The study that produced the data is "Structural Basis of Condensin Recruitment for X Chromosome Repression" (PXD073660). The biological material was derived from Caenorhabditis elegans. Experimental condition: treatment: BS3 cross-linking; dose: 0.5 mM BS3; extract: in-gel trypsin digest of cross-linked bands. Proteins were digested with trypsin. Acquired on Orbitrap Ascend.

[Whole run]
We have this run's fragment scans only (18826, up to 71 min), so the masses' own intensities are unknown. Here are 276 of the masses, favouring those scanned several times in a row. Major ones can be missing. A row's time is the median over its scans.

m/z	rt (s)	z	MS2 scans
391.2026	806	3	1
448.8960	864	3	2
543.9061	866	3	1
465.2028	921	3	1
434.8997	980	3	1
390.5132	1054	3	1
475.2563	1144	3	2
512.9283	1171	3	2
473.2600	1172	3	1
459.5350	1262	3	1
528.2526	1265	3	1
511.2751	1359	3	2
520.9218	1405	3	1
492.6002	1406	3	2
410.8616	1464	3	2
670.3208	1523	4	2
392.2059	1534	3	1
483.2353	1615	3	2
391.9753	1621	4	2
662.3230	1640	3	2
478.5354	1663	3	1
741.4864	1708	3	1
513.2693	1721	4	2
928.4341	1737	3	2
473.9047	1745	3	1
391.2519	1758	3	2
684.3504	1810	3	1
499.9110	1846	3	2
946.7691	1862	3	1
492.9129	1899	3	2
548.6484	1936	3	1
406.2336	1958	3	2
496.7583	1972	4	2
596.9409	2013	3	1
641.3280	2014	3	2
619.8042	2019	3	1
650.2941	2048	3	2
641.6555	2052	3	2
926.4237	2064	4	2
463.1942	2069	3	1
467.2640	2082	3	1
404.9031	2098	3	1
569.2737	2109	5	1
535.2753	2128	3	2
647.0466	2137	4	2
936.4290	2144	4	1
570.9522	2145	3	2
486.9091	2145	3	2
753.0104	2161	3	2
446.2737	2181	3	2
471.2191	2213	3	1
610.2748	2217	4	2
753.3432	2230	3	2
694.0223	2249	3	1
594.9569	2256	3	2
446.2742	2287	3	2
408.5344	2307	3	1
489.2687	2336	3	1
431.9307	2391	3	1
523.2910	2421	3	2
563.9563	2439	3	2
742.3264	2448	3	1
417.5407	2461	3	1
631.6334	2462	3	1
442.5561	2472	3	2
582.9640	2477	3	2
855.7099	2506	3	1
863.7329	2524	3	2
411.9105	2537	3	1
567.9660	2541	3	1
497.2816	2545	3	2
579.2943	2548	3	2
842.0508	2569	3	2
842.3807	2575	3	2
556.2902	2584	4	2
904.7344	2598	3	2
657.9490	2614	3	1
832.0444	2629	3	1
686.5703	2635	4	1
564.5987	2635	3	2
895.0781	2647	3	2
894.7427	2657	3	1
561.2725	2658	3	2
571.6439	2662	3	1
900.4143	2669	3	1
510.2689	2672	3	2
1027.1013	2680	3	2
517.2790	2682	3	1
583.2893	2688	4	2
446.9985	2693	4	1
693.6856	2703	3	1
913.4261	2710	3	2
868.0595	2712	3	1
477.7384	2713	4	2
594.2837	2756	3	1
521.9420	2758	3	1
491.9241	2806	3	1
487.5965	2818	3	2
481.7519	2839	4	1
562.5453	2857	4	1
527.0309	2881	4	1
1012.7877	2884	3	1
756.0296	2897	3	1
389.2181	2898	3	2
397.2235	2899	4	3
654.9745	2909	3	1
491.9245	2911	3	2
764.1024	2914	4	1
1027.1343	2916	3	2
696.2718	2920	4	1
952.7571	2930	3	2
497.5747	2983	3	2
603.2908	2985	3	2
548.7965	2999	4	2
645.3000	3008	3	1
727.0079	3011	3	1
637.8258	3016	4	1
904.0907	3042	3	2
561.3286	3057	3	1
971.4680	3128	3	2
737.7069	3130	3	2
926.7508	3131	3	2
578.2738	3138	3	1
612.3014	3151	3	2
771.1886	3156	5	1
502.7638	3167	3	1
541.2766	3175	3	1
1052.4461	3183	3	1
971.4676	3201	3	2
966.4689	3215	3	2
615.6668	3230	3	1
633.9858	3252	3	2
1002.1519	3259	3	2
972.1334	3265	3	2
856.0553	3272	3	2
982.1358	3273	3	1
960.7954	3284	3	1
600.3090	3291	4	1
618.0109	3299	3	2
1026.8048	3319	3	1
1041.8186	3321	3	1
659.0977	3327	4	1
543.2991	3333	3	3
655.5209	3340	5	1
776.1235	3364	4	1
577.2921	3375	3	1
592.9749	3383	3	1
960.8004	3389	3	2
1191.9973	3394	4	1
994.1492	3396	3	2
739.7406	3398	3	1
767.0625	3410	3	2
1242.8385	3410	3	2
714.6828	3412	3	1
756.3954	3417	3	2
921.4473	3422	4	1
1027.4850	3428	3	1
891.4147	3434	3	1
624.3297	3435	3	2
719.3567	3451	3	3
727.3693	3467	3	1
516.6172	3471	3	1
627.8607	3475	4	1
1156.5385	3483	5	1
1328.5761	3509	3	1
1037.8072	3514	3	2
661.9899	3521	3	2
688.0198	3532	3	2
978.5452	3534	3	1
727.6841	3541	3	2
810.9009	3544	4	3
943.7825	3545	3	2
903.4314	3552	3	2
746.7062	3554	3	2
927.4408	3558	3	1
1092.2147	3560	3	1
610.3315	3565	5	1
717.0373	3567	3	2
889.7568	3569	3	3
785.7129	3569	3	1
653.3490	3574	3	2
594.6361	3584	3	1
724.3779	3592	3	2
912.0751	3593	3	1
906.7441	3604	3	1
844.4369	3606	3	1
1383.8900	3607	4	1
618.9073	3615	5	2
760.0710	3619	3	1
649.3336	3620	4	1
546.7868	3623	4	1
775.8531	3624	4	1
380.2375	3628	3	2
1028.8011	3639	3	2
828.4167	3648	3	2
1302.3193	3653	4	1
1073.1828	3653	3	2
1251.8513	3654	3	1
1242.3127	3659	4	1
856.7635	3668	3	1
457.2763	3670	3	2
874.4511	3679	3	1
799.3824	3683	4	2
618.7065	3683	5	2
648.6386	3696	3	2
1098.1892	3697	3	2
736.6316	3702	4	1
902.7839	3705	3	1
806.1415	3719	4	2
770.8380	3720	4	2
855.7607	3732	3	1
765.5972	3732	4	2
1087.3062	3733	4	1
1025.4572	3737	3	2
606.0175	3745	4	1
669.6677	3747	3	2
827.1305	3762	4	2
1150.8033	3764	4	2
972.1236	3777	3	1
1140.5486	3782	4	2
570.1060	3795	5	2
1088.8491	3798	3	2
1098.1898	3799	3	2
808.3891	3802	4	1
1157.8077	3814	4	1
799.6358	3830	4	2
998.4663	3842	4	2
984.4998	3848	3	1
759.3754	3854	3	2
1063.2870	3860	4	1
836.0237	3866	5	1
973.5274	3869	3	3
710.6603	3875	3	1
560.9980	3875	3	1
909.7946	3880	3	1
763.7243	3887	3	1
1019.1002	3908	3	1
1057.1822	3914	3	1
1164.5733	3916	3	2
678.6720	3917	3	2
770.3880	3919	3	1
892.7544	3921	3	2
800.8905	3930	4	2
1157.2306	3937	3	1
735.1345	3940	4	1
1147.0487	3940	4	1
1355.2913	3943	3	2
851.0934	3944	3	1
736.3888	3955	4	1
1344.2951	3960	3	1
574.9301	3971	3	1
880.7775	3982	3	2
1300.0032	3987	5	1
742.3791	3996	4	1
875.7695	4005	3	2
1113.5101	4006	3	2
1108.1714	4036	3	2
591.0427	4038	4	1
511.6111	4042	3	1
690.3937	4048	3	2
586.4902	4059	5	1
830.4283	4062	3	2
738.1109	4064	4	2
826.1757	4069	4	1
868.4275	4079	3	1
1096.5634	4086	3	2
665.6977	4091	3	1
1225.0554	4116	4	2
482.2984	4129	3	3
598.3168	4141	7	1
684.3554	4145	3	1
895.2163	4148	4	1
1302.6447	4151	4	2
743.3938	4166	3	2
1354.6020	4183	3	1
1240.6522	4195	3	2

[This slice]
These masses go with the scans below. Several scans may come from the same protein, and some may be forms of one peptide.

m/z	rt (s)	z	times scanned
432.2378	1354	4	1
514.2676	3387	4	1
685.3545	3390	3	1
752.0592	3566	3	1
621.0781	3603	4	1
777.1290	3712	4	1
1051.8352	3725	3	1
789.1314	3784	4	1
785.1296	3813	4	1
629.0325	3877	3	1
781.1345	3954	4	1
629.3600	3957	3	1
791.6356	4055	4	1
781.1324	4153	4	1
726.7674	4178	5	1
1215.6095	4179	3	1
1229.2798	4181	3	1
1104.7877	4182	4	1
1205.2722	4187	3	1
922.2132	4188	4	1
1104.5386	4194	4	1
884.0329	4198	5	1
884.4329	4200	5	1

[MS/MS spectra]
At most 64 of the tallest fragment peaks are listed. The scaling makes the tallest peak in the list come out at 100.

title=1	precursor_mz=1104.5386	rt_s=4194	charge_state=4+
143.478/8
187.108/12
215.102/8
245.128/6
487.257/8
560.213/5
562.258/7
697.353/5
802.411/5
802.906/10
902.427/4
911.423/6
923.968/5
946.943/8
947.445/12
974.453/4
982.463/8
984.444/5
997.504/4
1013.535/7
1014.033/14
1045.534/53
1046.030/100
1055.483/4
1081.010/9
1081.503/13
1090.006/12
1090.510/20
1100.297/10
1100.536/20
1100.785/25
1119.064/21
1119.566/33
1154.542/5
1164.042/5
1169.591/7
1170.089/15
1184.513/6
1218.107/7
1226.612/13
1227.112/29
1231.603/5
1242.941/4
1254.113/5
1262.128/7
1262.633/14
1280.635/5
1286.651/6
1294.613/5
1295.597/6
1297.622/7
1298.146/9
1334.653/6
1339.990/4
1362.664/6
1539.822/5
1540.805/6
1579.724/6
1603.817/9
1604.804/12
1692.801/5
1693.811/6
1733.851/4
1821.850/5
Interpretation: DVANC(+57.02)LFTALSHSYLEAANTFPFIEPLVTLM(+15.99)KENGEGSGR - 90%
From: Condensin complex subunit 1 (dpy-28, Q9U2M1)
Peak identities: y6+ (562.258); y12+ (1294.613); y15+ (1603.817); y15++ (802.411); y19++ (1045.534); y20++ (1119.064); y21++ (1169.591); y22++ (1226.612); y23++ (1262.128); b2+ (215.102); b5+ (560.213); b14+ (1579.724); b15+ (1692.801); b16+ (1821.850); b16++ (911.423); b17++ (946.943); b18++ (982.463); b20++ (1090.006); y15-CH4SO+ (1539.822); y19-CH4SO++ (1013.535); y22-NH3++ (1218.107); b9-H2O+ (974.453); b16-H2O++ (902.427); b20-H2O++ (1081.010); b20-NH3++ (1081.503); b21-H2O++ (1154.542); a2+ (187.108); prec-NH3++++ (1100.297); int. PFIE (487.257); y15++ M+1 (802.906); b17++ M+1 (947.445); y19-CH4SO++ M+1 (1014.033); y19++ M+1 (1046.030); b20++ M+1 (1090.510); y20++ M+1 (1119.566); y21++ M+1 (1170.089); y22++ M+1 (1227.112); y23++ M+1 (1262.633); b15+ M+1 (1693.811)

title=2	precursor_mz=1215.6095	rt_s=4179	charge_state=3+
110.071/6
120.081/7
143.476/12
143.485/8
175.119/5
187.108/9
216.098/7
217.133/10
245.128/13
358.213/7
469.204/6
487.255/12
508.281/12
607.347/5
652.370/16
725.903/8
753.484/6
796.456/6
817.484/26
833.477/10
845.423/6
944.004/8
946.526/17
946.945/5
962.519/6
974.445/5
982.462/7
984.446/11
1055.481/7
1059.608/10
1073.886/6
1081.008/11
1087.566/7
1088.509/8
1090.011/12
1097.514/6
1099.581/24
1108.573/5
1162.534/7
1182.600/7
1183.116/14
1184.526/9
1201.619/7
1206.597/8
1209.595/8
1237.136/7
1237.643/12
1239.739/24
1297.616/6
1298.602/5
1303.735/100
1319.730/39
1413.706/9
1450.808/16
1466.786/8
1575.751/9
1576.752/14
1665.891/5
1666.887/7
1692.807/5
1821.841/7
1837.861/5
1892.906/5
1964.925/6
Interpretation: unassigned

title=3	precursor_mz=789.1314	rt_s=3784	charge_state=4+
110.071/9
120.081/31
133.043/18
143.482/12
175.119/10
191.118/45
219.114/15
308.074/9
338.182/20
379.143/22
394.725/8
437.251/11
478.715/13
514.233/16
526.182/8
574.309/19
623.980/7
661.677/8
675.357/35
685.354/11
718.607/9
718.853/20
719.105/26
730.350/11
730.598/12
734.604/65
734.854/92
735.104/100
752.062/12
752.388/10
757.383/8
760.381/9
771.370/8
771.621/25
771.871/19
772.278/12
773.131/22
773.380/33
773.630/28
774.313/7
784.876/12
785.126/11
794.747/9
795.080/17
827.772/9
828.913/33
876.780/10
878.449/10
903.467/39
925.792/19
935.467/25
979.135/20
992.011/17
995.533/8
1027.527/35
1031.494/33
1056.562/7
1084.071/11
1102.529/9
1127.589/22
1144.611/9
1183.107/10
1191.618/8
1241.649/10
Interpretation: AFC(+57.02)MM(+31.99)VQSLAINVHDLM(+15.99)LQDITHVYR - 50%; else AFC(+57.02)M(+31.99)MVQSLAINVHDLM(+15.99)LQDITHVYR - 40%
These differ only in where the modification sits.
From: Condensin complex subunit 1 (dpy-28, Q9U2M1)
Peak identities for the leading candidate: y1+ (175.119); y2+ (338.182); y3+ (437.251); y4+ (574.309); y5+ (675.357); y6++ (394.725); y7+ (903.467); y9+ (1144.611); y12++ (760.381); y13++ (828.913); y14++ (878.449); y15++ (935.467); y15+++ (623.980); y16++ (992.011); y16+++ (661.677); y17++ (1027.527); y17+++ (685.354); y18++ (1084.071); y19++ (1127.589); y19+++ (752.062); y20++ (1191.618); y20+++ (794.747); y21+++ (827.772); y23+++ (925.792); y24+++ (979.135); y24++++ (734.604); y25++++ (771.370); b2+ (219.114); b3+ (379.143); b6+ (772.278); y17-CH4SO++ (995.533); y20-NH3++ (1183.107); a2+ (191.118); prec-CH4SO++++ (773.131); prec-NH3++++ (784.876); immonium H (110.071); immonium F (120.081); immonium C(cam) (133.043); y24++++ M+1 (734.854); y24++++ M+2 (735.104); y25++++ M+1 (771.621); y25++++ M+2 (771.871); prec-CH4SO++++ M+1 (773.380); prec-CH4SO++++ M+2 (773.630); prec-NH3++++ M+1 (785.126); y20+++ M+1 (795.080)

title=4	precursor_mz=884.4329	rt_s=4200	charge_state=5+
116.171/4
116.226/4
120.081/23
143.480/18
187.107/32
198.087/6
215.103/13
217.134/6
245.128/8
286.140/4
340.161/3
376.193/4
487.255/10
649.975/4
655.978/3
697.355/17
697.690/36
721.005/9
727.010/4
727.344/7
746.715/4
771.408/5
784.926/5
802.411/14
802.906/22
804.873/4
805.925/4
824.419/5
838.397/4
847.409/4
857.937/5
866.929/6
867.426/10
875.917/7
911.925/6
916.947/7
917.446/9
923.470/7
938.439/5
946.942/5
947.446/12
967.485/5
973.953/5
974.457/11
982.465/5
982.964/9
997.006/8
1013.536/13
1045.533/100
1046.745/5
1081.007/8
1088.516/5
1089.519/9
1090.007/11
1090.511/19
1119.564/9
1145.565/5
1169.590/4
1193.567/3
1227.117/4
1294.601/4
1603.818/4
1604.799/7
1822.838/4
Interpretation: DVANC(+57.02)LFTALSHSYLEAANTFPFIEPLVTLM(+15.99)KENGEGSGR isolated at M+3 - 60%; else DVAN(+0.98)C(+57.02)LFTALSHSYLEAANTFPFIEPLVTLM(+15.99)KENGEGSGR isolated at M+2 - 20%; else DVANC(+57.02)LFTALSHSYLEAAN(+0.98)TFPFIEPLVTLM(+15.99)KENGEGSGR isolated at M+2 - 5%
Deamidation and a 13C precursor both add about 1 Da.
From: Condensin complex subunit 1 (dpy-28, Q9U2M1)
Peak identities for the leading candidate: y4+ (376.193); y11+ (1193.567); y12+ (1294.601); y15+ (1603.818); y15++ (802.411); y16++ (866.929); y17++ (923.470); y18++ (997.006); y19++ (1045.533); y19+++ (697.355); y21++ (1169.590); b2+ (215.103); b3+ (286.140); b17++ (946.942); b18++ (982.465); b20++ (1090.007); y19-CH4SO++ (1013.536); b10-NH3+ (1088.516); b15-NH3++ (838.397); b17-NH3++ (938.439); b18-NH3++ (973.953); b20-H2O++ (1081.007); a2+ (187.107); int. FP-CO (217.134); int. FP (245.128); int. PFIE (487.255); immonium F (120.081); y19+++ M+1 (697.690); y15++ M+1 (802.906); y16++ M+1 (867.426); b17++ M+1 (947.446); b18-NH3++ M+1 (974.457); b18++ M+1 (982.964); b10-NH3+ M+1 (1089.519); b20++ M+1 (1090.511)

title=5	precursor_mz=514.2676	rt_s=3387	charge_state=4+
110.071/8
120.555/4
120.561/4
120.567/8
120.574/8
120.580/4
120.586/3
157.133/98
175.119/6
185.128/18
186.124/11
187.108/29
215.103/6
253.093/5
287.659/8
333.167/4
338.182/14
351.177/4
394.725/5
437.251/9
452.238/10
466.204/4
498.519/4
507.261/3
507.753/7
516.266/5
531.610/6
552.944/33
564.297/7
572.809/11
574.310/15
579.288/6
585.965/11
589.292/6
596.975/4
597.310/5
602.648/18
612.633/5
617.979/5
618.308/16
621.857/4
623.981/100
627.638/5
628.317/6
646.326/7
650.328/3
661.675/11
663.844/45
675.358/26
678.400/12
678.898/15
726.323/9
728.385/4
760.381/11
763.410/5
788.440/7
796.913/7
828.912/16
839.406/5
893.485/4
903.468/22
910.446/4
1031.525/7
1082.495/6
Interpretation: AINVHDLM(+15.99)LQDITHVYR - 99%
From: Condensin complex subunit 1 (dpy-28, Q9U2M1)
Peak identities: y1+ (175.119); y2+ (338.182); y3+ (437.251); y4+ (574.310); y4++ (287.659); y5+ (675.358); y6+ (788.440); y6++ (394.725); y7+ (903.468); y7++ (452.238); y8+ (1031.525); y8++ (516.266); y9++ (572.809); y10++ (646.326); y12++ (760.381); y12+++ (507.261); y13++ (828.912); y13+++ (552.944); y14+++ (585.965); y15+++ (623.981); y16+++ (661.675); b2+ (185.128); b6+ (650.328); b7+ (763.410); b8+ (910.446); y8-NH3++ (507.753); y9-NH3++ (564.297); y12-CH4SO++ (728.385); y13-CH4SO++ (796.913); a2+ (157.133); int. HD (253.093); int. NVH (351.177); int. NVHD (466.204); immonium H (110.071)

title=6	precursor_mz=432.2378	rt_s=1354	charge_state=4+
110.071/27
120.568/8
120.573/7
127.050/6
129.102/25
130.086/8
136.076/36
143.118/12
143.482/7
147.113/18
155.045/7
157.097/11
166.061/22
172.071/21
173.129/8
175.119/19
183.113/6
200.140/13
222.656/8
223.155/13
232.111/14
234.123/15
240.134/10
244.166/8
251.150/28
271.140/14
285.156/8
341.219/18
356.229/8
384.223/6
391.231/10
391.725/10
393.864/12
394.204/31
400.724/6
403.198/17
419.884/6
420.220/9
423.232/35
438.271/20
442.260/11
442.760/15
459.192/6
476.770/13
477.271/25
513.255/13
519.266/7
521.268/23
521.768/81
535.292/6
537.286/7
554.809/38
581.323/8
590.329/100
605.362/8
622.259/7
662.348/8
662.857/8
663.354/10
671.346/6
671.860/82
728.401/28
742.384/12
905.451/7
Interpretation: VGNLYAGERAEKPPPK - 99%
From: Condensin complex subunit 1 (dpy-28, Q9U2M1)
Peak identities: y1+ (147.113); y2+ (244.166); y3+ (341.219); y4+ (438.271); y10++ (554.809); y11++ (590.329); y12++ (671.860); y13++ (728.401); b2+ (157.097); b3+ (271.140); b4+ (384.223); y1-NH3+ (130.086); y11-H2O++ (581.323); y12-H2O++ (662.857); a2+ (129.102); a4+ (356.229); int. GN (172.071); int. GNL (285.156); immonium Y (136.076); y12-H2O++ M+1 (663.354)

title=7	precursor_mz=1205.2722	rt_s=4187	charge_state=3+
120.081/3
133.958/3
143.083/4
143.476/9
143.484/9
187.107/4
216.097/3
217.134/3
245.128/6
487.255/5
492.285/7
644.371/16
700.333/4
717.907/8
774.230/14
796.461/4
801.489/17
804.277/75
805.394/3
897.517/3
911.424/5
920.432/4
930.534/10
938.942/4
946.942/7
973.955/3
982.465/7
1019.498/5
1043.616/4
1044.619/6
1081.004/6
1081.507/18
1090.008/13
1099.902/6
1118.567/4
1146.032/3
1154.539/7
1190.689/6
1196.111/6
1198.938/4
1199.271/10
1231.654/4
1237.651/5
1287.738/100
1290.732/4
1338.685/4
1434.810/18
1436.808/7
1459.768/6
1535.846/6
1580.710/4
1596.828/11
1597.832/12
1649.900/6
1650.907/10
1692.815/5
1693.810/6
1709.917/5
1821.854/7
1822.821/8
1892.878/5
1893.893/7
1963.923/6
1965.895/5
Interpretation: DVANC(+57.02)LFTALSHSYLEAANTFPFIEPLVTLMK isolated at M+1 - 90%
From: Condensin complex subunit 1 (dpy-28, Q9U2M1)
Peak identities: y4+ (492.285); y7+ (801.489); y8+ (930.534); y9+ (1043.616); y10+ (1190.689); y11+ (1287.738); y11++ (644.371); y12+ (1434.810); y12++ (717.907); y13+ (1535.846); y14+ (1649.900); b15+ (1692.815); b16+ (1821.854); b16++ (911.424); b17+ (1892.878); b17++ (946.942); b18+ (1963.923); b18++ (982.465); b20++ (1090.008); b18-NH3++ (973.955); b20-H2O++ (1081.004); b20-NH3++ (1081.507); b21-H2O++ (1154.539); a2+ (187.107); prec-H2O+++ (1198.938); prec-NH3+++ (1199.271); int. AA (143.083); int. NT (216.097); int. FP-CO (217.134); int. FP (245.128); int. PFIE (487.255); immonium F (120.081); y9+ M+1 (1044.619); y14+ M+1 (1650.907); b15+ M+1 (1693.810); b17+ M+1 (1893.893)

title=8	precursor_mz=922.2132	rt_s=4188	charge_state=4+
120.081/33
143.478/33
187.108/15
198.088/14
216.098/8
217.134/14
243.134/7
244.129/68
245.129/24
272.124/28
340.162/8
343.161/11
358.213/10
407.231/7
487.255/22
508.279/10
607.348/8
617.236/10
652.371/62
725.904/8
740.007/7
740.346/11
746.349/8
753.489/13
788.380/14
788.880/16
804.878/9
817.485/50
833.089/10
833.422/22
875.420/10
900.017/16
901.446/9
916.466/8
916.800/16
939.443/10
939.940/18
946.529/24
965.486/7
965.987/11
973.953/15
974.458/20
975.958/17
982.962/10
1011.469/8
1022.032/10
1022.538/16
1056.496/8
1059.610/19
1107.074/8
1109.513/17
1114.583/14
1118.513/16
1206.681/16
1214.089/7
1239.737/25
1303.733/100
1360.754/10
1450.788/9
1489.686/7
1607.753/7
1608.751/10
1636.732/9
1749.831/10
Interpretation: D(+57.02)VANC(+57.02)LFTALSHSYLEAANTFPFIEPLVTLM(+15.99)K - 45%; else (+57.02)-DVANC(+57.02)LFTALSHSYLEAANTFPFIEPLVTLM(+15.99)K - 25%
These differ only in where the modification sits.
From: Condensin complex subunit 1 (dpy-28, Q9U2M1), if the peptide is right
Peak identities for the leading candidate: y3+ (407.231); y4+ (508.279); y5+ (607.348); y7+ (817.485); y8+ (946.529); y9+ (1059.610); y10+ (1206.681); y11+ (1303.733); y11++ (652.371); y12+ (1450.788); y12++ (725.904); y19++ (1107.074); b2+ (272.124); b3+ (343.161); b5+ (617.236); b14+ (1636.732); b15+ (1749.831); b15++ (875.420); b16++ (939.940); b20++ (1118.513); y7-CH4SO+ (753.489); y11-CH4SO+ (1239.737); b20-H2O++ (1109.513); a2+ (244.129); a14+ (1608.751); int. NT-H2O (198.088); int. NT (216.098); int. FP-CO (217.134); int. LE (243.134); int. FP (245.129); int. PFI (358.213); int. PFIE (487.255); immonium F (120.081)

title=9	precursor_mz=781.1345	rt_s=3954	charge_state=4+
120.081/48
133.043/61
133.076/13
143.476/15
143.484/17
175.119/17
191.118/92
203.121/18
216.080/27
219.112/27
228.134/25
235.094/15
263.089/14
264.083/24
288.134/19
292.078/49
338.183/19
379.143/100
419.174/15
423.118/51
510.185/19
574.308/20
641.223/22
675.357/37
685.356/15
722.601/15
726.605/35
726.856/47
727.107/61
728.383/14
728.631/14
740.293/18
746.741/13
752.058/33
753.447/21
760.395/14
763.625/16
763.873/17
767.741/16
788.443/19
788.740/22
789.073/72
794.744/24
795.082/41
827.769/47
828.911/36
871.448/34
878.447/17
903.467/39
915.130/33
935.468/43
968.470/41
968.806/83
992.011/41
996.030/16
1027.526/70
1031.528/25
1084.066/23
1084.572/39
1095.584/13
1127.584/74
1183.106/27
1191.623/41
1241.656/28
Against scan 5, this peptide measures about 1067.47 Da heavier. The peaks in common include that scan's y1+, y2+, y4+, y5+, y6+, y7+, y8+ and y13++.
Interpretation: AFC(+57.02)MMVQSLAINVHDLM(+15.99)LQDITHVYR - 99%
From: Condensin complex subunit 1 (dpy-28, Q9U2M1)
Peak identities: y1+ (175.119); y2+ (338.183); y4+ (574.308); y5+ (675.357); y6+ (788.443); y7+ (903.467); y8+ (1031.528); y13++ (828.911); y14++ (878.447); y15++ (935.468); y16++ (992.011); y17++ (1027.526); y17+++ (685.356); y18++ (1084.066); y19++ (1127.584); y19+++ (752.058); y20++ (1191.623); y20+++ (794.744); y21+++ (827.769); y22+++ (871.448); y23+++ (915.130); y24+++ (968.470); y24++++ (726.605); b2+ (219.112); b3+ (379.143); b4+ (510.185); b5+ (641.223); b6+ (740.293); y19-CH4SO++ (1095.584); y20-NH3++ (1183.106); a2+ (191.118); int. VQ (228.134); int. MM-CO (235.094); int. MM (263.089); int. C(+57.02)M-CO (264.083); int. C(+57.02)M (292.078); int. C(+57.02)MM (423.118); immonium F (120.081); immonium C(cam) (133.043); y24++++ M+1 (726.856); y24++++ M+2 (727.107); y20+++ M+1 (795.082); y24+++ M+1 (968.806); y18++ M+1 (1084.572)

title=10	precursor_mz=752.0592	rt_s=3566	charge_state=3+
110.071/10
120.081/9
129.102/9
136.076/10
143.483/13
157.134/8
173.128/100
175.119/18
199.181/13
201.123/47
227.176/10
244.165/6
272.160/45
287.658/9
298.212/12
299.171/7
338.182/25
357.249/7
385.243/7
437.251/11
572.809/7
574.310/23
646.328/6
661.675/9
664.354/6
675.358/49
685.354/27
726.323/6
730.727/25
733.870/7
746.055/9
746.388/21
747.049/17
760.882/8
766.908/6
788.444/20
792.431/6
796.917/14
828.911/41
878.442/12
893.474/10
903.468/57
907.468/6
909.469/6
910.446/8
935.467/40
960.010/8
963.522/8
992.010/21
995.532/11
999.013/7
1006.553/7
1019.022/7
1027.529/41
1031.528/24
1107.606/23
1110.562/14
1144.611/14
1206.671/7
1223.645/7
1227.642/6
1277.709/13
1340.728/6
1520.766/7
Against scan 5, the neutral mass is about 200.11 Da heavier. Shared peaks include that scan's y5+, y6+, y7+, y8+, y9++, y10++, y13++ and y16+++. Shifted by that mass: that scan's b2+ to 385.243 (b4+ here), b7+ to 963.522 (b9+ here), b8+ to 1110.562 (b10+ here).
Interpretation: SLAINVHDLM(+15.99)LQDITHVYR - 99%
From: Condensin complex subunit 1 (dpy-28, Q9U2M1)
Peak identities: y1+ (175.119); y2+ (338.182); y3+ (437.251); y4+ (574.310); y4++ (287.658); y5+ (675.358); y6+ (788.444); y7+ (903.468); y8+ (1031.528); y9+ (1144.611); y9++ (572.809); y10++ (646.328); y13++ (828.911); y14++ (878.442); y15++ (935.467); y16++ (992.010); y16+++ (661.675); y17++ (1027.529); y17+++ (685.354); b2+ (201.123); b3+ (272.160); b4+ (385.243); b9+ (963.522); b10+ (1110.562); b11+ (1223.645); b13++ (733.870); b16++ (909.469); y10-CH4SO+ (1227.642); y11-CH4SO+ (1340.728); y13-CH4SO++ (796.917); y16-CH4SO++ (960.010); y17-CH4SO++ (995.532); y17-NH3++ (1019.022); a2+ (173.128); a3+ (244.165); a4+ (357.249); prec-CH4SO+++ (730.727); prec-H2O+++ (746.055); prec-NH3+++ (746.388); int. LAI (298.212); int. AIN (299.171); immonium H (110.071); immonium Y (136.076)

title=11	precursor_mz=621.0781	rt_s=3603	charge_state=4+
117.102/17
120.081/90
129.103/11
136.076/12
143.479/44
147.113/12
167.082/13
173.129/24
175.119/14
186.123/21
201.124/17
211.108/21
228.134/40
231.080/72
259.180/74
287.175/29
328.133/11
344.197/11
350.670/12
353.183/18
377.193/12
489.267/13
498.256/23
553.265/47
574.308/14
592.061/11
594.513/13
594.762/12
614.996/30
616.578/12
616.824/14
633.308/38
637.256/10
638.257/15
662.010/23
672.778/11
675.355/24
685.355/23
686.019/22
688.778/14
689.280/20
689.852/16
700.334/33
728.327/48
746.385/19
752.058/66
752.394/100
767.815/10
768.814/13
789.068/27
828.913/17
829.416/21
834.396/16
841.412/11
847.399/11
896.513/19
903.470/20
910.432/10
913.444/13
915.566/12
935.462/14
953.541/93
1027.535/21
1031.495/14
Relative to scan 10, this peptide measures about 227.13 Da heavier. The peaks in common include scan 10's y1+, y4+, y5+, y7+, y13++, y15++, y17++ and y17+++.
Interpretation: VQSLAINVHDLM(+15.99)LQDITHVYR - 85%; else VQSLAINVH(+15.99)DLMLQDITHVYR - 5%
These differ only in where the modification sits.
From: Condensin complex subunit 1 (dpy-28, Q9U2M1)
Peak identities for the leading candidate: y1+ (175.119); y4+ (574.308); y5+ (675.355); y7+ (903.470); y13++ (828.913); y15++ (935.462); y17++ (1027.535); y17+++ (685.355); y19+++ (752.058); b2+ (228.134); b2-NH3+ (211.108); a3+ (287.175); prec-H2O++++ (616.578); prec-NH3++++ (616.824); immonium Y (136.076); y19+++ M+1 (752.394); y13++ M+1 (829.416)

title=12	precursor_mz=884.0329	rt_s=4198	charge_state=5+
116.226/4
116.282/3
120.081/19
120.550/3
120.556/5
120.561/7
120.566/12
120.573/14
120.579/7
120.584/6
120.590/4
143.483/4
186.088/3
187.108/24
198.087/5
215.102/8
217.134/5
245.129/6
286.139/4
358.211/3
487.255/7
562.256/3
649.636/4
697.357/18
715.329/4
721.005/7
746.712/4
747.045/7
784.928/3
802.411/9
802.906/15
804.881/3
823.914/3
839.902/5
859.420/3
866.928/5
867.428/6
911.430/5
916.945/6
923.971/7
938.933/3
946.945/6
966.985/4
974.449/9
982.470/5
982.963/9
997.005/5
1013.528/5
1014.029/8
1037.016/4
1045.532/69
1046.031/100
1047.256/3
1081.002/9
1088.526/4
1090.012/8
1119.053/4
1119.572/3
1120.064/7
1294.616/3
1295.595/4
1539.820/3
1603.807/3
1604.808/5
Interpretation: DVANC(+57.02)LFTALSHSYLEAANTFPFIEPLVTLM(+15.99)KENGEGSGR isolated at M+1 - 80%; else DVANC(+57.02)LFTALSHSYLEAANTFPFIEPLVTLM(+15.99)KEN(+0.98)GEGSGR - 5%
Deamidation and a 13C precursor both add about 1 Da.
From: Condensin complex subunit 1 (dpy-28, Q9U2M1)
Peak identities for the leading candidate: y6+ (562.256); y12+ (1294.616); y15+ (1603.807); y15++ (802.411); y16++ (866.928); y18++ (997.005); y19++ (1045.532); y19+++ (697.357); y20++ (1119.053); b2+ (215.102); b3+ (286.139); b16++ (911.430); b17++ (946.945); b18++ (982.470); b20++ (1090.012); y15-CH4SO+ (1539.820); y19-CH4SO++ (1013.528); y19-NH3++ (1037.016); b9-H2O+ (974.449); b20-H2O++ (1081.002); a2+ (187.108); int. AN (186.088); int. FP-CO (217.134); int. FP (245.129); int. PFI (358.211); int. PFIE (487.255); immonium F (120.081); y15++ M+1 (802.906); y16++ M+1 (867.428); b18++ M+1 (982.963); y19-CH4SO++ M+1 (1014.029); y19++ M+1 (1046.031); y15+ M+1 (1604.808)

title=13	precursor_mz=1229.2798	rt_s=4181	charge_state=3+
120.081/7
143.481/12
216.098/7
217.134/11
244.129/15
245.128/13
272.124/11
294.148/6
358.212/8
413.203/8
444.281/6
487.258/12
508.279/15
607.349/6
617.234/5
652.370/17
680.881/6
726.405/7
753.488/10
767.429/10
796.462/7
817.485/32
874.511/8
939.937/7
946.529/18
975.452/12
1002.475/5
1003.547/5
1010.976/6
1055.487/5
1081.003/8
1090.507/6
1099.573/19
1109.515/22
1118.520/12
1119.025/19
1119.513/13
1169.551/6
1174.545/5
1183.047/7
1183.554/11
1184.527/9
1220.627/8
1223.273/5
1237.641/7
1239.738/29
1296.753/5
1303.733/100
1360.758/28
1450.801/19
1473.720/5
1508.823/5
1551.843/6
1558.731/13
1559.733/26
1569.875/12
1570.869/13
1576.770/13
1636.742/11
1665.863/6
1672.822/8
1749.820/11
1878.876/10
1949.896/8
Interpretation: D(+57.02)VANC(+57.02)LFTALSHSYLEAANTFPFIEPLVTLM(+15.99)K - 35%
From: Condensin complex subunit 1 (dpy-28, Q9U2M1), if the peptide is right
Peak identities: y2+ (294.148); y4+ (508.279); y5+ (607.349); y7+ (817.485); y8+ (946.529); y11+ (1303.733); y11++ (652.370); y12+ (1450.801); y13+ (1551.843); b2+ (272.124); b5+ (617.234); b14+ (1636.742); b15+ (1749.820); b16+ (1878.876); b16++ (939.937); b17+ (1949.896); b17++ (975.452); b18++ (1010.976); b20++ (1118.520); y4-CH4SO+ (444.281); y7-CH4SO+ (753.488); y11-CH4SO+ (1239.738); y13-H2O++ (767.429); b20-H2O++ (1109.515); b21-H2O++ (1183.047); a2+ (244.129); prec-H2O+++ (1223.273); int. NT (216.098); int. FP-CO (217.134); int. FP (245.128); int. PFI (358.212); int. PFIE (487.258); immonium F (120.081); b20++ M+1 (1119.025); b21-H2O++ M+1 (1183.554)

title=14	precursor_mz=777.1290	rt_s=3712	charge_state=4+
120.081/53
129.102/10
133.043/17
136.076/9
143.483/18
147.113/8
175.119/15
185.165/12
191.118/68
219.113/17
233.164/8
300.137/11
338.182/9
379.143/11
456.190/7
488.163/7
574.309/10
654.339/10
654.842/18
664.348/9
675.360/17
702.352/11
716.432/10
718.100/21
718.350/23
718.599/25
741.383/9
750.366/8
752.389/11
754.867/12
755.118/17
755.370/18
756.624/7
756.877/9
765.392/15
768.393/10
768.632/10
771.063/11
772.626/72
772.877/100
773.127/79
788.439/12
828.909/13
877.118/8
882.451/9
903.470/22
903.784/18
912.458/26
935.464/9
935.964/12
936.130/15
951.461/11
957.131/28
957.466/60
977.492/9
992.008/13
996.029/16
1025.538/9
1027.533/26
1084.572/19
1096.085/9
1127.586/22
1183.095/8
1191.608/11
Against scan 9, the neutral mass is about 16.02 Da lighter. Shared peaks include that scan's b2+, b3+, y1+, y2+, y4+, y5+, y6+ and y7+.
Interpretation: AFC(+57.02)MMVQSLAINVHDLMLQDITHVYR - 90%
From: Condensin complex subunit 1 (dpy-28, Q9U2M1)
Peak identities: y1+ (175.119); y2+ (338.182); y4+ (574.309); y5+ (675.360); y6+ (788.439); y7+ (903.470); y12++ (752.389); b2+ (219.113); b3+ (379.143); y9-NH3+ (1127.586); a2+ (191.118); prec-H2O++++ (772.626); prec-NH3++++ (772.877); immonium F (120.081); immonium C(cam) (133.043); immonium Y (136.076); prec-NH3++++ M+1 (773.127)

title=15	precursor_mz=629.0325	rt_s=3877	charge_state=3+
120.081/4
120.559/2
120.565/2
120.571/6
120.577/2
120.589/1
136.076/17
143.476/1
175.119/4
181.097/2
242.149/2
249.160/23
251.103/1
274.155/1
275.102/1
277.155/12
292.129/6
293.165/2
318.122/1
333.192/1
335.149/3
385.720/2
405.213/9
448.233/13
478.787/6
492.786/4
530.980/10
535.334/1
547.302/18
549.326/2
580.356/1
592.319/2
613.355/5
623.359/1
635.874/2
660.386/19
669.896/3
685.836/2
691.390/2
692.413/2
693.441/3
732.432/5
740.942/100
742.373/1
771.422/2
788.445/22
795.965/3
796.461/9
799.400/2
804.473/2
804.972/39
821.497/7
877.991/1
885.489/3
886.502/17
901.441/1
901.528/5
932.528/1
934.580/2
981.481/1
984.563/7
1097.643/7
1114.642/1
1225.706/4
Interpretation: IYQPLRNVLQLVIC(+57.02)R - 99%
From: Condensin complex subunit 1 (dpy-28, Q9U2M1)
Peak identities: y1+ (175.119); y2+ (335.149); y3+ (448.233); y4+ (547.302); y4++ (274.155); y5+ (660.386); y6+ (788.445); y7+ (901.528); y9+ (1114.642); y10++ (635.874); y11++ (692.413); y12++ (740.942); y13++ (804.972); y14++ (886.502); b2+ (277.155); b3+ (405.213); b7+ (885.489); b8+ (984.563); b8++ (492.786); b9+ (1097.643); b9++ (549.326); b10+ (1225.706); b10++ (613.355); b11++ (669.896); y2-NH3+ (318.122); y6-NH3+ (771.422); y12-NH3++ (732.432); y13-NH3++ (796.461); y14-NH3++ (877.991); a2+ (249.160); prec-NH3+++ (623.359); int. LQ (242.149); int. YQ (292.129); int. PLRNV (580.356); int. PLRNVL (693.441); immonium Y (136.076)

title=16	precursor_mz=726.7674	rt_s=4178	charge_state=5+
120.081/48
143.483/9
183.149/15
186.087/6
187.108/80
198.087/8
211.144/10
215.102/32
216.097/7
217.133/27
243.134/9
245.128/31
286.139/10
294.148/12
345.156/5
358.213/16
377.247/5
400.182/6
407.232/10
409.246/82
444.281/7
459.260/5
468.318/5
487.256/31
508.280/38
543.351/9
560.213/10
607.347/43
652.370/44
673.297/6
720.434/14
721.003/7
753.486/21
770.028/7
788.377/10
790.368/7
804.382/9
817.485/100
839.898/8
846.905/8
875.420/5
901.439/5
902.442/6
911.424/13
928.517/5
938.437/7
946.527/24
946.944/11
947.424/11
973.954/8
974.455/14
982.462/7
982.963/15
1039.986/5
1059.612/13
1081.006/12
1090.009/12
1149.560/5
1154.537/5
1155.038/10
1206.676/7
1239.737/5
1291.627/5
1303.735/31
Interpretation: DVANC(+57.02)LFTALSHSYLEAANTFPFIEPLVTLM(+15.99)K isolated at M+1 - 98%
From: Condensin complex subunit 1 (dpy-28, Q9U2M1)
Peak identities: y2+ (294.148); y3+ (407.232); y4+ (508.280); y5+ (607.347); y6+ (720.434); y7+ (817.485); y7++ (409.246); y8+ (946.527); y9+ (1059.612); y10+ (1206.676); y11+ (1303.735); y11++ (652.370); b2+ (215.102); b3+ (286.139); b4+ (400.182); b5+ (560.213); b6+ (673.297); b14++ (790.368); b15++ (846.905); b16++ (911.424); b17++ (946.944); b18++ (982.462); b20++ (1090.009); y4-CH4SO+ (444.281); y5-CH4SO+ (543.351); y7-CH4SO+ (753.486); y7-CH4SO++ (377.247); y8-H2O+ (928.517); y11-CH4SO+ (1239.737); b17-NH3++ (938.437); b18-NH3++ (973.954); b20-H2O++ (1081.006); b21-H2O++ (1154.537); b21-NH3++ (1155.038); a2+ (187.108); int. PL-CO (183.149); int. AN (186.087); int. NT-H2O (198.087); int. PL (211.144); int. NT (216.097); int. FP-CO (217.133); int. LE (243.134); int. FP (245.128); int. PFI (358.213); int. PFIE (487.256); immonium F (120.081); b18-NH3++ M+1 (974.455); b18++ M+1 (982.963)

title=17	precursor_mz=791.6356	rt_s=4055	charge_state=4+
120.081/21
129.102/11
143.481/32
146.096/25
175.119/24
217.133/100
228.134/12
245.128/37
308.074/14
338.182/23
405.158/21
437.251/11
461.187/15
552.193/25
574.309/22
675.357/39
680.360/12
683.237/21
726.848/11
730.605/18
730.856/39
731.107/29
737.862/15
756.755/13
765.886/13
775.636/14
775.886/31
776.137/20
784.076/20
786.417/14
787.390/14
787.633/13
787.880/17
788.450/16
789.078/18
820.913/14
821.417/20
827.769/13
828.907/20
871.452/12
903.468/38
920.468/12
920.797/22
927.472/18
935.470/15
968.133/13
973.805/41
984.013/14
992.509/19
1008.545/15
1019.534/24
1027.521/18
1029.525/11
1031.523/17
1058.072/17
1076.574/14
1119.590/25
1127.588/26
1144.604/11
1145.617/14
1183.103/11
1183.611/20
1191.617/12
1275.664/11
Compared with scan 9, this peptide measures about 42.00 Da heavier. Shared peaks include that scan's y1+, y2+, y4+, y5+, y6+, y7+, y8+ and y22+++. Shifted by that mass: scan 9's b4+ to 552.193.
Interpretation: (+42.01)-AFC(+57.02)MM(+15.99)VQSLAINVHDLMLQDITHVYR - 65%; else (+42.01)-AFC(+57.02)MMVQSLAINVHDLM(+15.99)LQDITHVYR - 10%; else (+42.01)-AFC(+57.02)M(+15.99)MVQSLAINVHDLMLQDITHVYR - 5%
These differ only in where the modification sits.
From: Condensin complex subunit 1 (dpy-28, Q9U2M1), if the peptide is right
Peak identities for the leading candidate: y1+ (175.119); y2+ (338.182); y3+ (437.251); y4+ (574.309); y5+ (675.357); y6+ (788.450); y7+ (903.468); y8+ (1031.523); y9+ (1144.604); y10+ (1275.664); y13++ (820.913); y15++ (927.472); y16++ (984.013); y17++ (1019.534); y19++ (1119.590); y20++ (1183.611); y22+++ (871.452); b4+ (552.193); y9-NH3+ (1127.588); prec-CH4SO++++ (775.636); immonium F (120.081); prec-CH4SO++++ M+1 (775.886); prec-CH4SO++++ M+2 (776.137); y13++ M+1 (821.417); y9+ M+1 (1145.617)

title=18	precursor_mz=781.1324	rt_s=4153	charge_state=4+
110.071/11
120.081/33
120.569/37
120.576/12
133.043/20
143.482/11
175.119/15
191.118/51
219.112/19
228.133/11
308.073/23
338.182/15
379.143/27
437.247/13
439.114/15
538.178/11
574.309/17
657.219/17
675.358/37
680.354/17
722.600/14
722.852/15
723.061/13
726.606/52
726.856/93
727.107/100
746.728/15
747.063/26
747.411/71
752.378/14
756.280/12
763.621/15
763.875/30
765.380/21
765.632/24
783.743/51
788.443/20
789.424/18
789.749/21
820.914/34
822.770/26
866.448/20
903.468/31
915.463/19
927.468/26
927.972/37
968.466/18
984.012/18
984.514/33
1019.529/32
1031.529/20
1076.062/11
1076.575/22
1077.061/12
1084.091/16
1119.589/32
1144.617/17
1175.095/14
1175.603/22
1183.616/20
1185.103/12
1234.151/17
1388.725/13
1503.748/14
Same precursor as scan 9, but 3 min later. A modification may sit on another residue here, which would move the fragments between the two sites. Shared peaks include scan 9's y2+, y4+, y5+, y6+, y7+, y8+, y24+++ and y24++++.
Interpretation: AFC(+57.02)MM(+15.99)VQSLAINVHDLMLQDITHVYR - 60%; else AFC(+57.02)M(+15.99)MVQSLAINVHDLMLQDITHVYR - 40%
These differ only in where the modification sits.
From: Condensin complex subunit 1 (dpy-28, Q9U2M1)
Peak identities for the leading candidate: y1+ (175.119); y2+ (338.182); y3+ (437.247); y4+ (574.309); y5+ (675.358); y6+ (788.443); y7+ (903.468); y8+ (1031.529); y9+ (1144.617); y11+ (1388.725); y12+ (1503.748); y12++ (752.378); y13++ (820.914); y15++ (927.468); y16++ (984.012); y17++ (1019.529); y18++ (1076.062); y19++ (1119.589); y19+++ (746.728); y20++ (1183.616); y24+++ (968.466); y24++++ (726.606); b2+ (219.112); b3+ (379.143); b5+ (657.219); b6+ (756.280); y20-NH3++ (1175.095); a2+ (191.118); int. VQ (228.133); int. C(+57.02)MM(+15.99) (439.114); int. C(+57.02)MM(+15.99)V (538.178); immonium H (110.071); immonium F (120.081); immonium C(cam) (133.043); y24++++ M+1 (726.856); y24++++ M+2 (727.107); y19+++ M+1 (747.063); y15++ M+1 (927.972); y16++ M+1 (984.514); y20-NH3++ M+1 (1175.603)

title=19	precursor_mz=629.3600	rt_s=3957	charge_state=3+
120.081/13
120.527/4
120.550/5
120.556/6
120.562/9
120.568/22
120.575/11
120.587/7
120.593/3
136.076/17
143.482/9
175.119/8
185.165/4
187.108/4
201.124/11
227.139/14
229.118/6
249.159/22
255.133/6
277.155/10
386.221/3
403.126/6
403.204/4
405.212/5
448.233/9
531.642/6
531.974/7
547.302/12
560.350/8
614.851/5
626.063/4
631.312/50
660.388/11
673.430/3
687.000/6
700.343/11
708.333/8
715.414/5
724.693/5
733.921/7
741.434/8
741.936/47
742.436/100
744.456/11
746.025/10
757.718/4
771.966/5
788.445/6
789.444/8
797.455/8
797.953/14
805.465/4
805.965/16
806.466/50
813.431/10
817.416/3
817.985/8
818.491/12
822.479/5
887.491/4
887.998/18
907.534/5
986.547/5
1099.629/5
Compared with scan 15, the neutral mass is about 0.98 Da heavier. The peaks in common include that scan's b2+, b3+, y1+, y3+, y4+, y5+ and y6+. Shifted by that mass, divided by the ion's charge: that scan's y12++ to 741.434, y13++ to 805.465.
Interpretation: IYQPLRN(+0.98)VLQLVIC(+57.02)R - 65%; else IYQPLR(+0.98)NVLQLVIC(+57.02)R - 5%
These differ only in where the modification sits.
From: Condensin complex subunit 1 (dpy-28, Q9U2M1), if the peptide is right
Peak identities for the leading candidate: y1+ (175.119); y3+ (448.233); y4+ (547.302); y5+ (660.388); y6+ (788.445); y12++ (741.434); y13++ (805.465); b2+ (277.155); b3+ (405.212); a2+ (249.159); immonium Y (136.076)

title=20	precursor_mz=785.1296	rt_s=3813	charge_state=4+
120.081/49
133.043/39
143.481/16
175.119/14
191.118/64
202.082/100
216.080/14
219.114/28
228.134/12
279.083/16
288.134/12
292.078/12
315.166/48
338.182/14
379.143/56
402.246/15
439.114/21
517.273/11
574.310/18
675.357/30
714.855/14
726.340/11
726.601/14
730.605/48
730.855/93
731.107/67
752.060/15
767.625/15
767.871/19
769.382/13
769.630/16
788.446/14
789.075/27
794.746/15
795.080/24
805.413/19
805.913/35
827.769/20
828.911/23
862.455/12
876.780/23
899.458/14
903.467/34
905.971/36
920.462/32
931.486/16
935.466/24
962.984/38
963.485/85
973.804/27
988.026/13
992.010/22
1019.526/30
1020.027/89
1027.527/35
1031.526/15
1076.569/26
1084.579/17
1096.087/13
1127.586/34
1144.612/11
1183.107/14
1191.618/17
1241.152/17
Against scan 9, the neutral mass is about 15.98 Da heavier. Shared peaks include that scan's y15++, y16++, y17++, y19++, y19+++, y20++, y20+++ and y21+++. Shifted by that mass, divided by the ion's charge: that scan's y22+++ to 876.780, y23+++ to 920.462, y24+++ to 973.804, y24++++ to 730.605.
Interpretation: AFC(+57.02)MM(+15.99)VQSLAINVHDLM(+15.99)LQDITHVYR - 65%; else AFC(+57.02)M(+15.99)MVQSLAINVHDLM(+15.99)LQDITHVYR - 30%
These differ only in where the modification sits.
From: Condensin complex subunit 1 (dpy-28, Q9U2M1)
Peak identities for the leading candidate: y1+ (175.119); y2+ (338.182); y4+ (574.310); y5+ (675.357); y6+ (788.446); y7+ (903.467); y8+ (1031.526); y9+ (1144.612); y13++ (828.911); y15++ (935.466); y16++ (992.010); y17++ (1027.527); y19++ (1127.586); y19+++ (752.060); y20++ (1191.618); y20+++ (794.746); y21++ (1241.152); y21+++ (827.769); y22+++ (876.780); y23+++ (920.462); y24+++ (973.804); y24++++ (730.605); b2+ (219.114); b3+ (379.143); y20-NH3++ (1183.107); a2+ (191.118); int. VQS (315.166); int. C(+57.02)MM(+15.99) (439.114); immonium F (120.081); immonium C(cam) (133.043); y24++++ M+1 (730.855); y24++++ M+2 (731.107); y20+++ M+1 (795.080)

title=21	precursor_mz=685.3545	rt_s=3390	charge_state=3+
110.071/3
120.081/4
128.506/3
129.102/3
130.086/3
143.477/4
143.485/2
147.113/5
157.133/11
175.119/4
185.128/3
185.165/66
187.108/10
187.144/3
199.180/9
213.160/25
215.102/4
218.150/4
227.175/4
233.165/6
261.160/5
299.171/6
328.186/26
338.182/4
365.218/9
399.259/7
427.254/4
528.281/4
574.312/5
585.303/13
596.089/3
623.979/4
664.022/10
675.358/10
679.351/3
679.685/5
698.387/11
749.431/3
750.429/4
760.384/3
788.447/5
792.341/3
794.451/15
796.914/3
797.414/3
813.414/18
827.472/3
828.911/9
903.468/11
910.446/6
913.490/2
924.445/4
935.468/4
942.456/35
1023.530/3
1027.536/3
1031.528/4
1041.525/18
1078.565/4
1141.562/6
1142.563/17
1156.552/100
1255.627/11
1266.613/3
The same neutral mass as scan 5, at another charge and at about the same time. Recurring here: scan 5's y4+, y5+, y6+, y7+, y8+, y12++, y13++ and y15+++.
Interpretation: AINVHDLM(+15.99)LQDITHVYR - 99%
From: Condensin complex subunit 1 (dpy-28, Q9U2M1)
Peak identities: y1+ (175.119); y2+ (338.182); y4+ (574.312); y5+ (675.358); y6+ (788.447); y7+ (903.468); y8+ (1031.528); y12++ (760.384); y13++ (828.911); y15++ (935.468); y15+++ (623.979); b2+ (185.128); b3+ (299.171); b8+ (910.446); b9+ (1023.530); b11+ (1266.613); y13-CH4SO++ (796.914); a2+ (157.133); prec-CH4SO+++ (664.022); prec-H2O+++ (679.351); prec-NH3+++ (679.685); immonium H (110.071); y13-CH4SO++ M+1 (797.414)

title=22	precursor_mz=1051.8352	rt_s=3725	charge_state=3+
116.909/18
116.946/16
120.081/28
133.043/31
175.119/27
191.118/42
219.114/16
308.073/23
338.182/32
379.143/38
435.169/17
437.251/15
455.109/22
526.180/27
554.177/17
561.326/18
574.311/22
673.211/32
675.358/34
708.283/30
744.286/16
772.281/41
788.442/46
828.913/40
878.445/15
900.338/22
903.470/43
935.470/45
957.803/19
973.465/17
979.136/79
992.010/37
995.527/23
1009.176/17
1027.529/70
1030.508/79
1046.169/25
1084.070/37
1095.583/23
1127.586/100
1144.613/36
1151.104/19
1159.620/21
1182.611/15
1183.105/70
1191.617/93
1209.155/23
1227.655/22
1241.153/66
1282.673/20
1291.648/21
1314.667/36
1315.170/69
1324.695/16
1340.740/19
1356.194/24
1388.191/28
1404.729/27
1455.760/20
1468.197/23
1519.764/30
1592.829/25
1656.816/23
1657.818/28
Against scan 9, this peptide measures about 31.97 Da heavier. Shared peaks include that scan's y13++, y14++, y15++, y16++, y17++, y18++, y19++ and y20++. Moved by the same mass, divided by the ion's charge: scan 9's b5+ to 673.211, b6+ to 772.281, y24+++ to 979.136.
Interpretation: AFC(+57.02)MM(+31.99)VQSLAINVHDLM(+15.99)LQDITHVYR - 60%; else AFC(+57.02)M(+31.99)MVQSLAINVHDLM(+15.99)LQDITHVYR - 30%
These differ only in where the modification sits.
From: Condensin complex subunit 1 (dpy-28, Q9U2M1)
Peak identities for the leading candidate: y1+ (175.119); y2+ (338.182); y3+ (437.251); y4+ (574.311); y5+ (675.358); y6+ (788.442); y7+ (903.470); y9+ (1144.613); y10+ (1291.648); y11+ (1404.729); y12+ (1519.764); y13+ (1656.816); y13++ (828.913); y14++ (878.445); y15++ (935.470); y16++ (992.010); y17++ (1027.529); y18++ (1084.070); y19++ (1127.586); y20++ (1191.617); y21++ (1241.153); y23++ (1388.191); y24++ (1468.197); y24+++ (979.136); b2+ (219.114); b3+ (379.143); b5+ (673.211); b6+ (772.281); b7+ (900.338); y10-CH4SO+ (1227.655); y11-CH4SO+ (1340.740); y12-CH4SO+ (1455.760); y13-CH4SO+ (1592.829); y17-CH4SO++ (995.527); y19-CH4SO++ (1095.583); y20-CH4SO++ (1159.620); y20-H2O++ (1182.611); y20-NH3++ (1183.105); y21-CH4SO++ (1209.155); y23-CH4SO++ (1356.194); a2+ (191.118); a6+ (744.286); prec-CH4SO+++ (1030.508); prec-NH3+++ (1046.169); int. C(+57.02)MM(+31.99) (455.109); int. C(+57.02)MM(+31.99)V (554.177); immonium F (120.081); immonium C(cam) (133.043); y13+ M+1 (1657.818)

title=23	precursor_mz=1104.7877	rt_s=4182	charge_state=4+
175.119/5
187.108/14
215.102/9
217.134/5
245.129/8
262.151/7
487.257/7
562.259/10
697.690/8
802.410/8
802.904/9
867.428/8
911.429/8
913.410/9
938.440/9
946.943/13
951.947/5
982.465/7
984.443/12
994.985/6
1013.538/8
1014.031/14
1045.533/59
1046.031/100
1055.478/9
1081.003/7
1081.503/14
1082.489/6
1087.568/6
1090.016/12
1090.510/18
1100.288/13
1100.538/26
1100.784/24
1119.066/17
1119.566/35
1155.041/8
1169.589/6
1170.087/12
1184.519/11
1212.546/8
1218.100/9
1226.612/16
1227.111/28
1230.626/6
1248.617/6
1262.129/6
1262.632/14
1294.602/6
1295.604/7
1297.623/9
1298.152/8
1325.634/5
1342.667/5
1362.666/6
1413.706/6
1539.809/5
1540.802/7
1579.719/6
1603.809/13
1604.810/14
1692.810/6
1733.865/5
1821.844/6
Interpretation: DVANC(+57.02)LFTALSHSYLEAANTFPFIEPLVTLM(+15.99)KENGEGSGR isolated at M+1 - 55%; else DVANC(+57.02)LFTALSHSYLEAAN(+0.98)TFPFIEPLVTLM(+15.99)KENGEGSGR - 25%; else DVANC(+57.02)LFTALSHSYLEAANTFPFIEPLVTLM(+15.99)KEN(+0.98)GEGSGR - 5%
Deamidation and a 13C precursor both add about 1 Da.
From: Condensin complex subunit 1 (dpy-28, Q9U2M1)
Peak identities for the leading candidate: y1+ (175.119); y6+ (562.259); y12+ (1294.602); y15+ (1603.809); y15++ (802.410); y19++ (1045.533); y20++ (1119.066); y21++ (1169.589); y22++ (1226.612); y23++ (1262.129); b2+ (215.102); b14+ (1579.719); b15+ (1692.810); b16+ (1821.844); b16++ (911.429); b17++ (946.943); b18++ (982.465); b20++ (1090.016); y15-CH4SO+ (1539.809); y19-CH4SO++ (1013.538); y22-NH3++ (1218.100); b17-NH3++ (938.440); b20-H2O++ (1081.003); b20-NH3++ (1081.503); a2+ (187.108); prec-NH3++++ (1100.288); int. PFIE (487.257); y15++ M+1 (802.904); y19-CH4SO++ M+1 (1014.031); y19++ M+1 (1046.031); b20++ M+1 (1090.510); prec-NH3++++ M+1 (1100.538); prec-NH3++++ M+2 (1100.784); y20++ M+1 (1119.566); y21++ M+1 (1170.087); y22++ M+1 (1227.111); y23++ M+1 (1262.632); y12+ M+1 (1295.604); y15-CH4SO+ M+1 (1540.802); y15+ M+1 (1604.810)

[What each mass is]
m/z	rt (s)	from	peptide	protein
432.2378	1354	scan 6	VGNLYAGERAEKPPPK	dpy-28
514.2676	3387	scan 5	AINVHDLM(+15.99)LQDITHVYR	dpy-28
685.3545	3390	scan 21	AINVHDLM(+15.99)LQDITHVYR	dpy-28
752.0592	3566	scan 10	SLAINVHDLM(+15.99)LQDITHVYR	dpy-28
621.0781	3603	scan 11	VQSLAINVHDLM(+15.99)LQDITHVYR (site uncertain)	dpy-28
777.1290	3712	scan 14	AFC(+57.02)MMVQSLAINVHDLMLQDITHVYR	dpy-28
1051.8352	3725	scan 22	AFC(+57.02)MM(+31.99)VQSLAINVHDLM(+15.99)LQDITHVYR (site uncertain)	dpy-28
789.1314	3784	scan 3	AFC(+57.02)MM(+31.99)VQSLAINVHDLM(+15.99)LQDITHVYR (site uncertain)	dpy-28
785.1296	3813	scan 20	AFC(+57.02)MM(+15.99)VQSLAINVHDLM(+15.99)LQDITHVYR (site uncertain)	dpy-28
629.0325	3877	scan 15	IYQPLRNVLQLVIC(+57.02)R	dpy-28
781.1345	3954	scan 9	AFC(+57.02)MMVQSLAINVHDLM(+15.99)LQDITHVYR	dpy-28
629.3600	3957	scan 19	IYQPLRN(+0.98)VLQLVIC(+57.02)R (uncertain)	dpy-28, if the peptide is right
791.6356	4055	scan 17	(+42.01)-AFC(+57.02)MM(+15.99)VQSLAINVHDLMLQDITHVYR (uncertain)	dpy-28, if the peptide is right
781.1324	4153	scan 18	AFC(+57.02)MM(+15.99)VQSLAINVHDLMLQDITHVYR (site uncertain)	dpy-28
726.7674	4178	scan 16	DVANC(+57.02)LFTALSHSYLEAANTFPFIEPLVTLM(+15.99)K isolated at M+1	dpy-28
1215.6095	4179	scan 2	unlabelled	-
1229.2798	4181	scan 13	D(+57.02)VANC(+57.02)LFTALSHSYLEAANTFPFIEPLVTLM(+15.99)K (only a guess)	dpy-28, if the peptide is right
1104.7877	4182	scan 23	DVANC(+57.02)LFTALSHSYLEAANTFPFIEPLVTLM(+15.99)KENGEGSGR isolated at M+1 (uncertain)	dpy-28
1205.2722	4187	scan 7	DVANC(+57.02)LFTALSHSYLEAANTFPFIEPLVTLMK isolated at M+1	dpy-28
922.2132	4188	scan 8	D(+57.02)VANC(+57.02)LFTALSHSYLEAANTFPFIEPLVTLM(+15.99)K (only a guess)	dpy-28, if the peptide is right
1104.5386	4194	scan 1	DVANC(+57.02)LFTALSHSYLEAANTFPFIEPLVTLM(+15.99)KENGEGSGR	dpy-28
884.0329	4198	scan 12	DVANC(+57.02)LFTALSHSYLEAANTFPFIEPLVTLM(+15.99)KENGEGSGR isolated at M+1 (uncertain)	dpy-28
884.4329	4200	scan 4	DVANC(+57.02)LFTALSHSYLEAANTFPFIEPLVTLM(+15.99)KENGEGSGR isolated at M+3 (uncertain)	dpy-28

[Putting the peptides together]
- Scans 1, 3, 4, 5, 6, 7, 9, 10, 11, 12, 14, 15, 16, 18, 20, 21, 22 and 23: 8 peptides of Condensin complex subunit 1 (dpy-28, Q9U2M1). These scans cover residues 289-385 of its 1499 residues. Scans 8, 13, 17 and 19 may belong here too.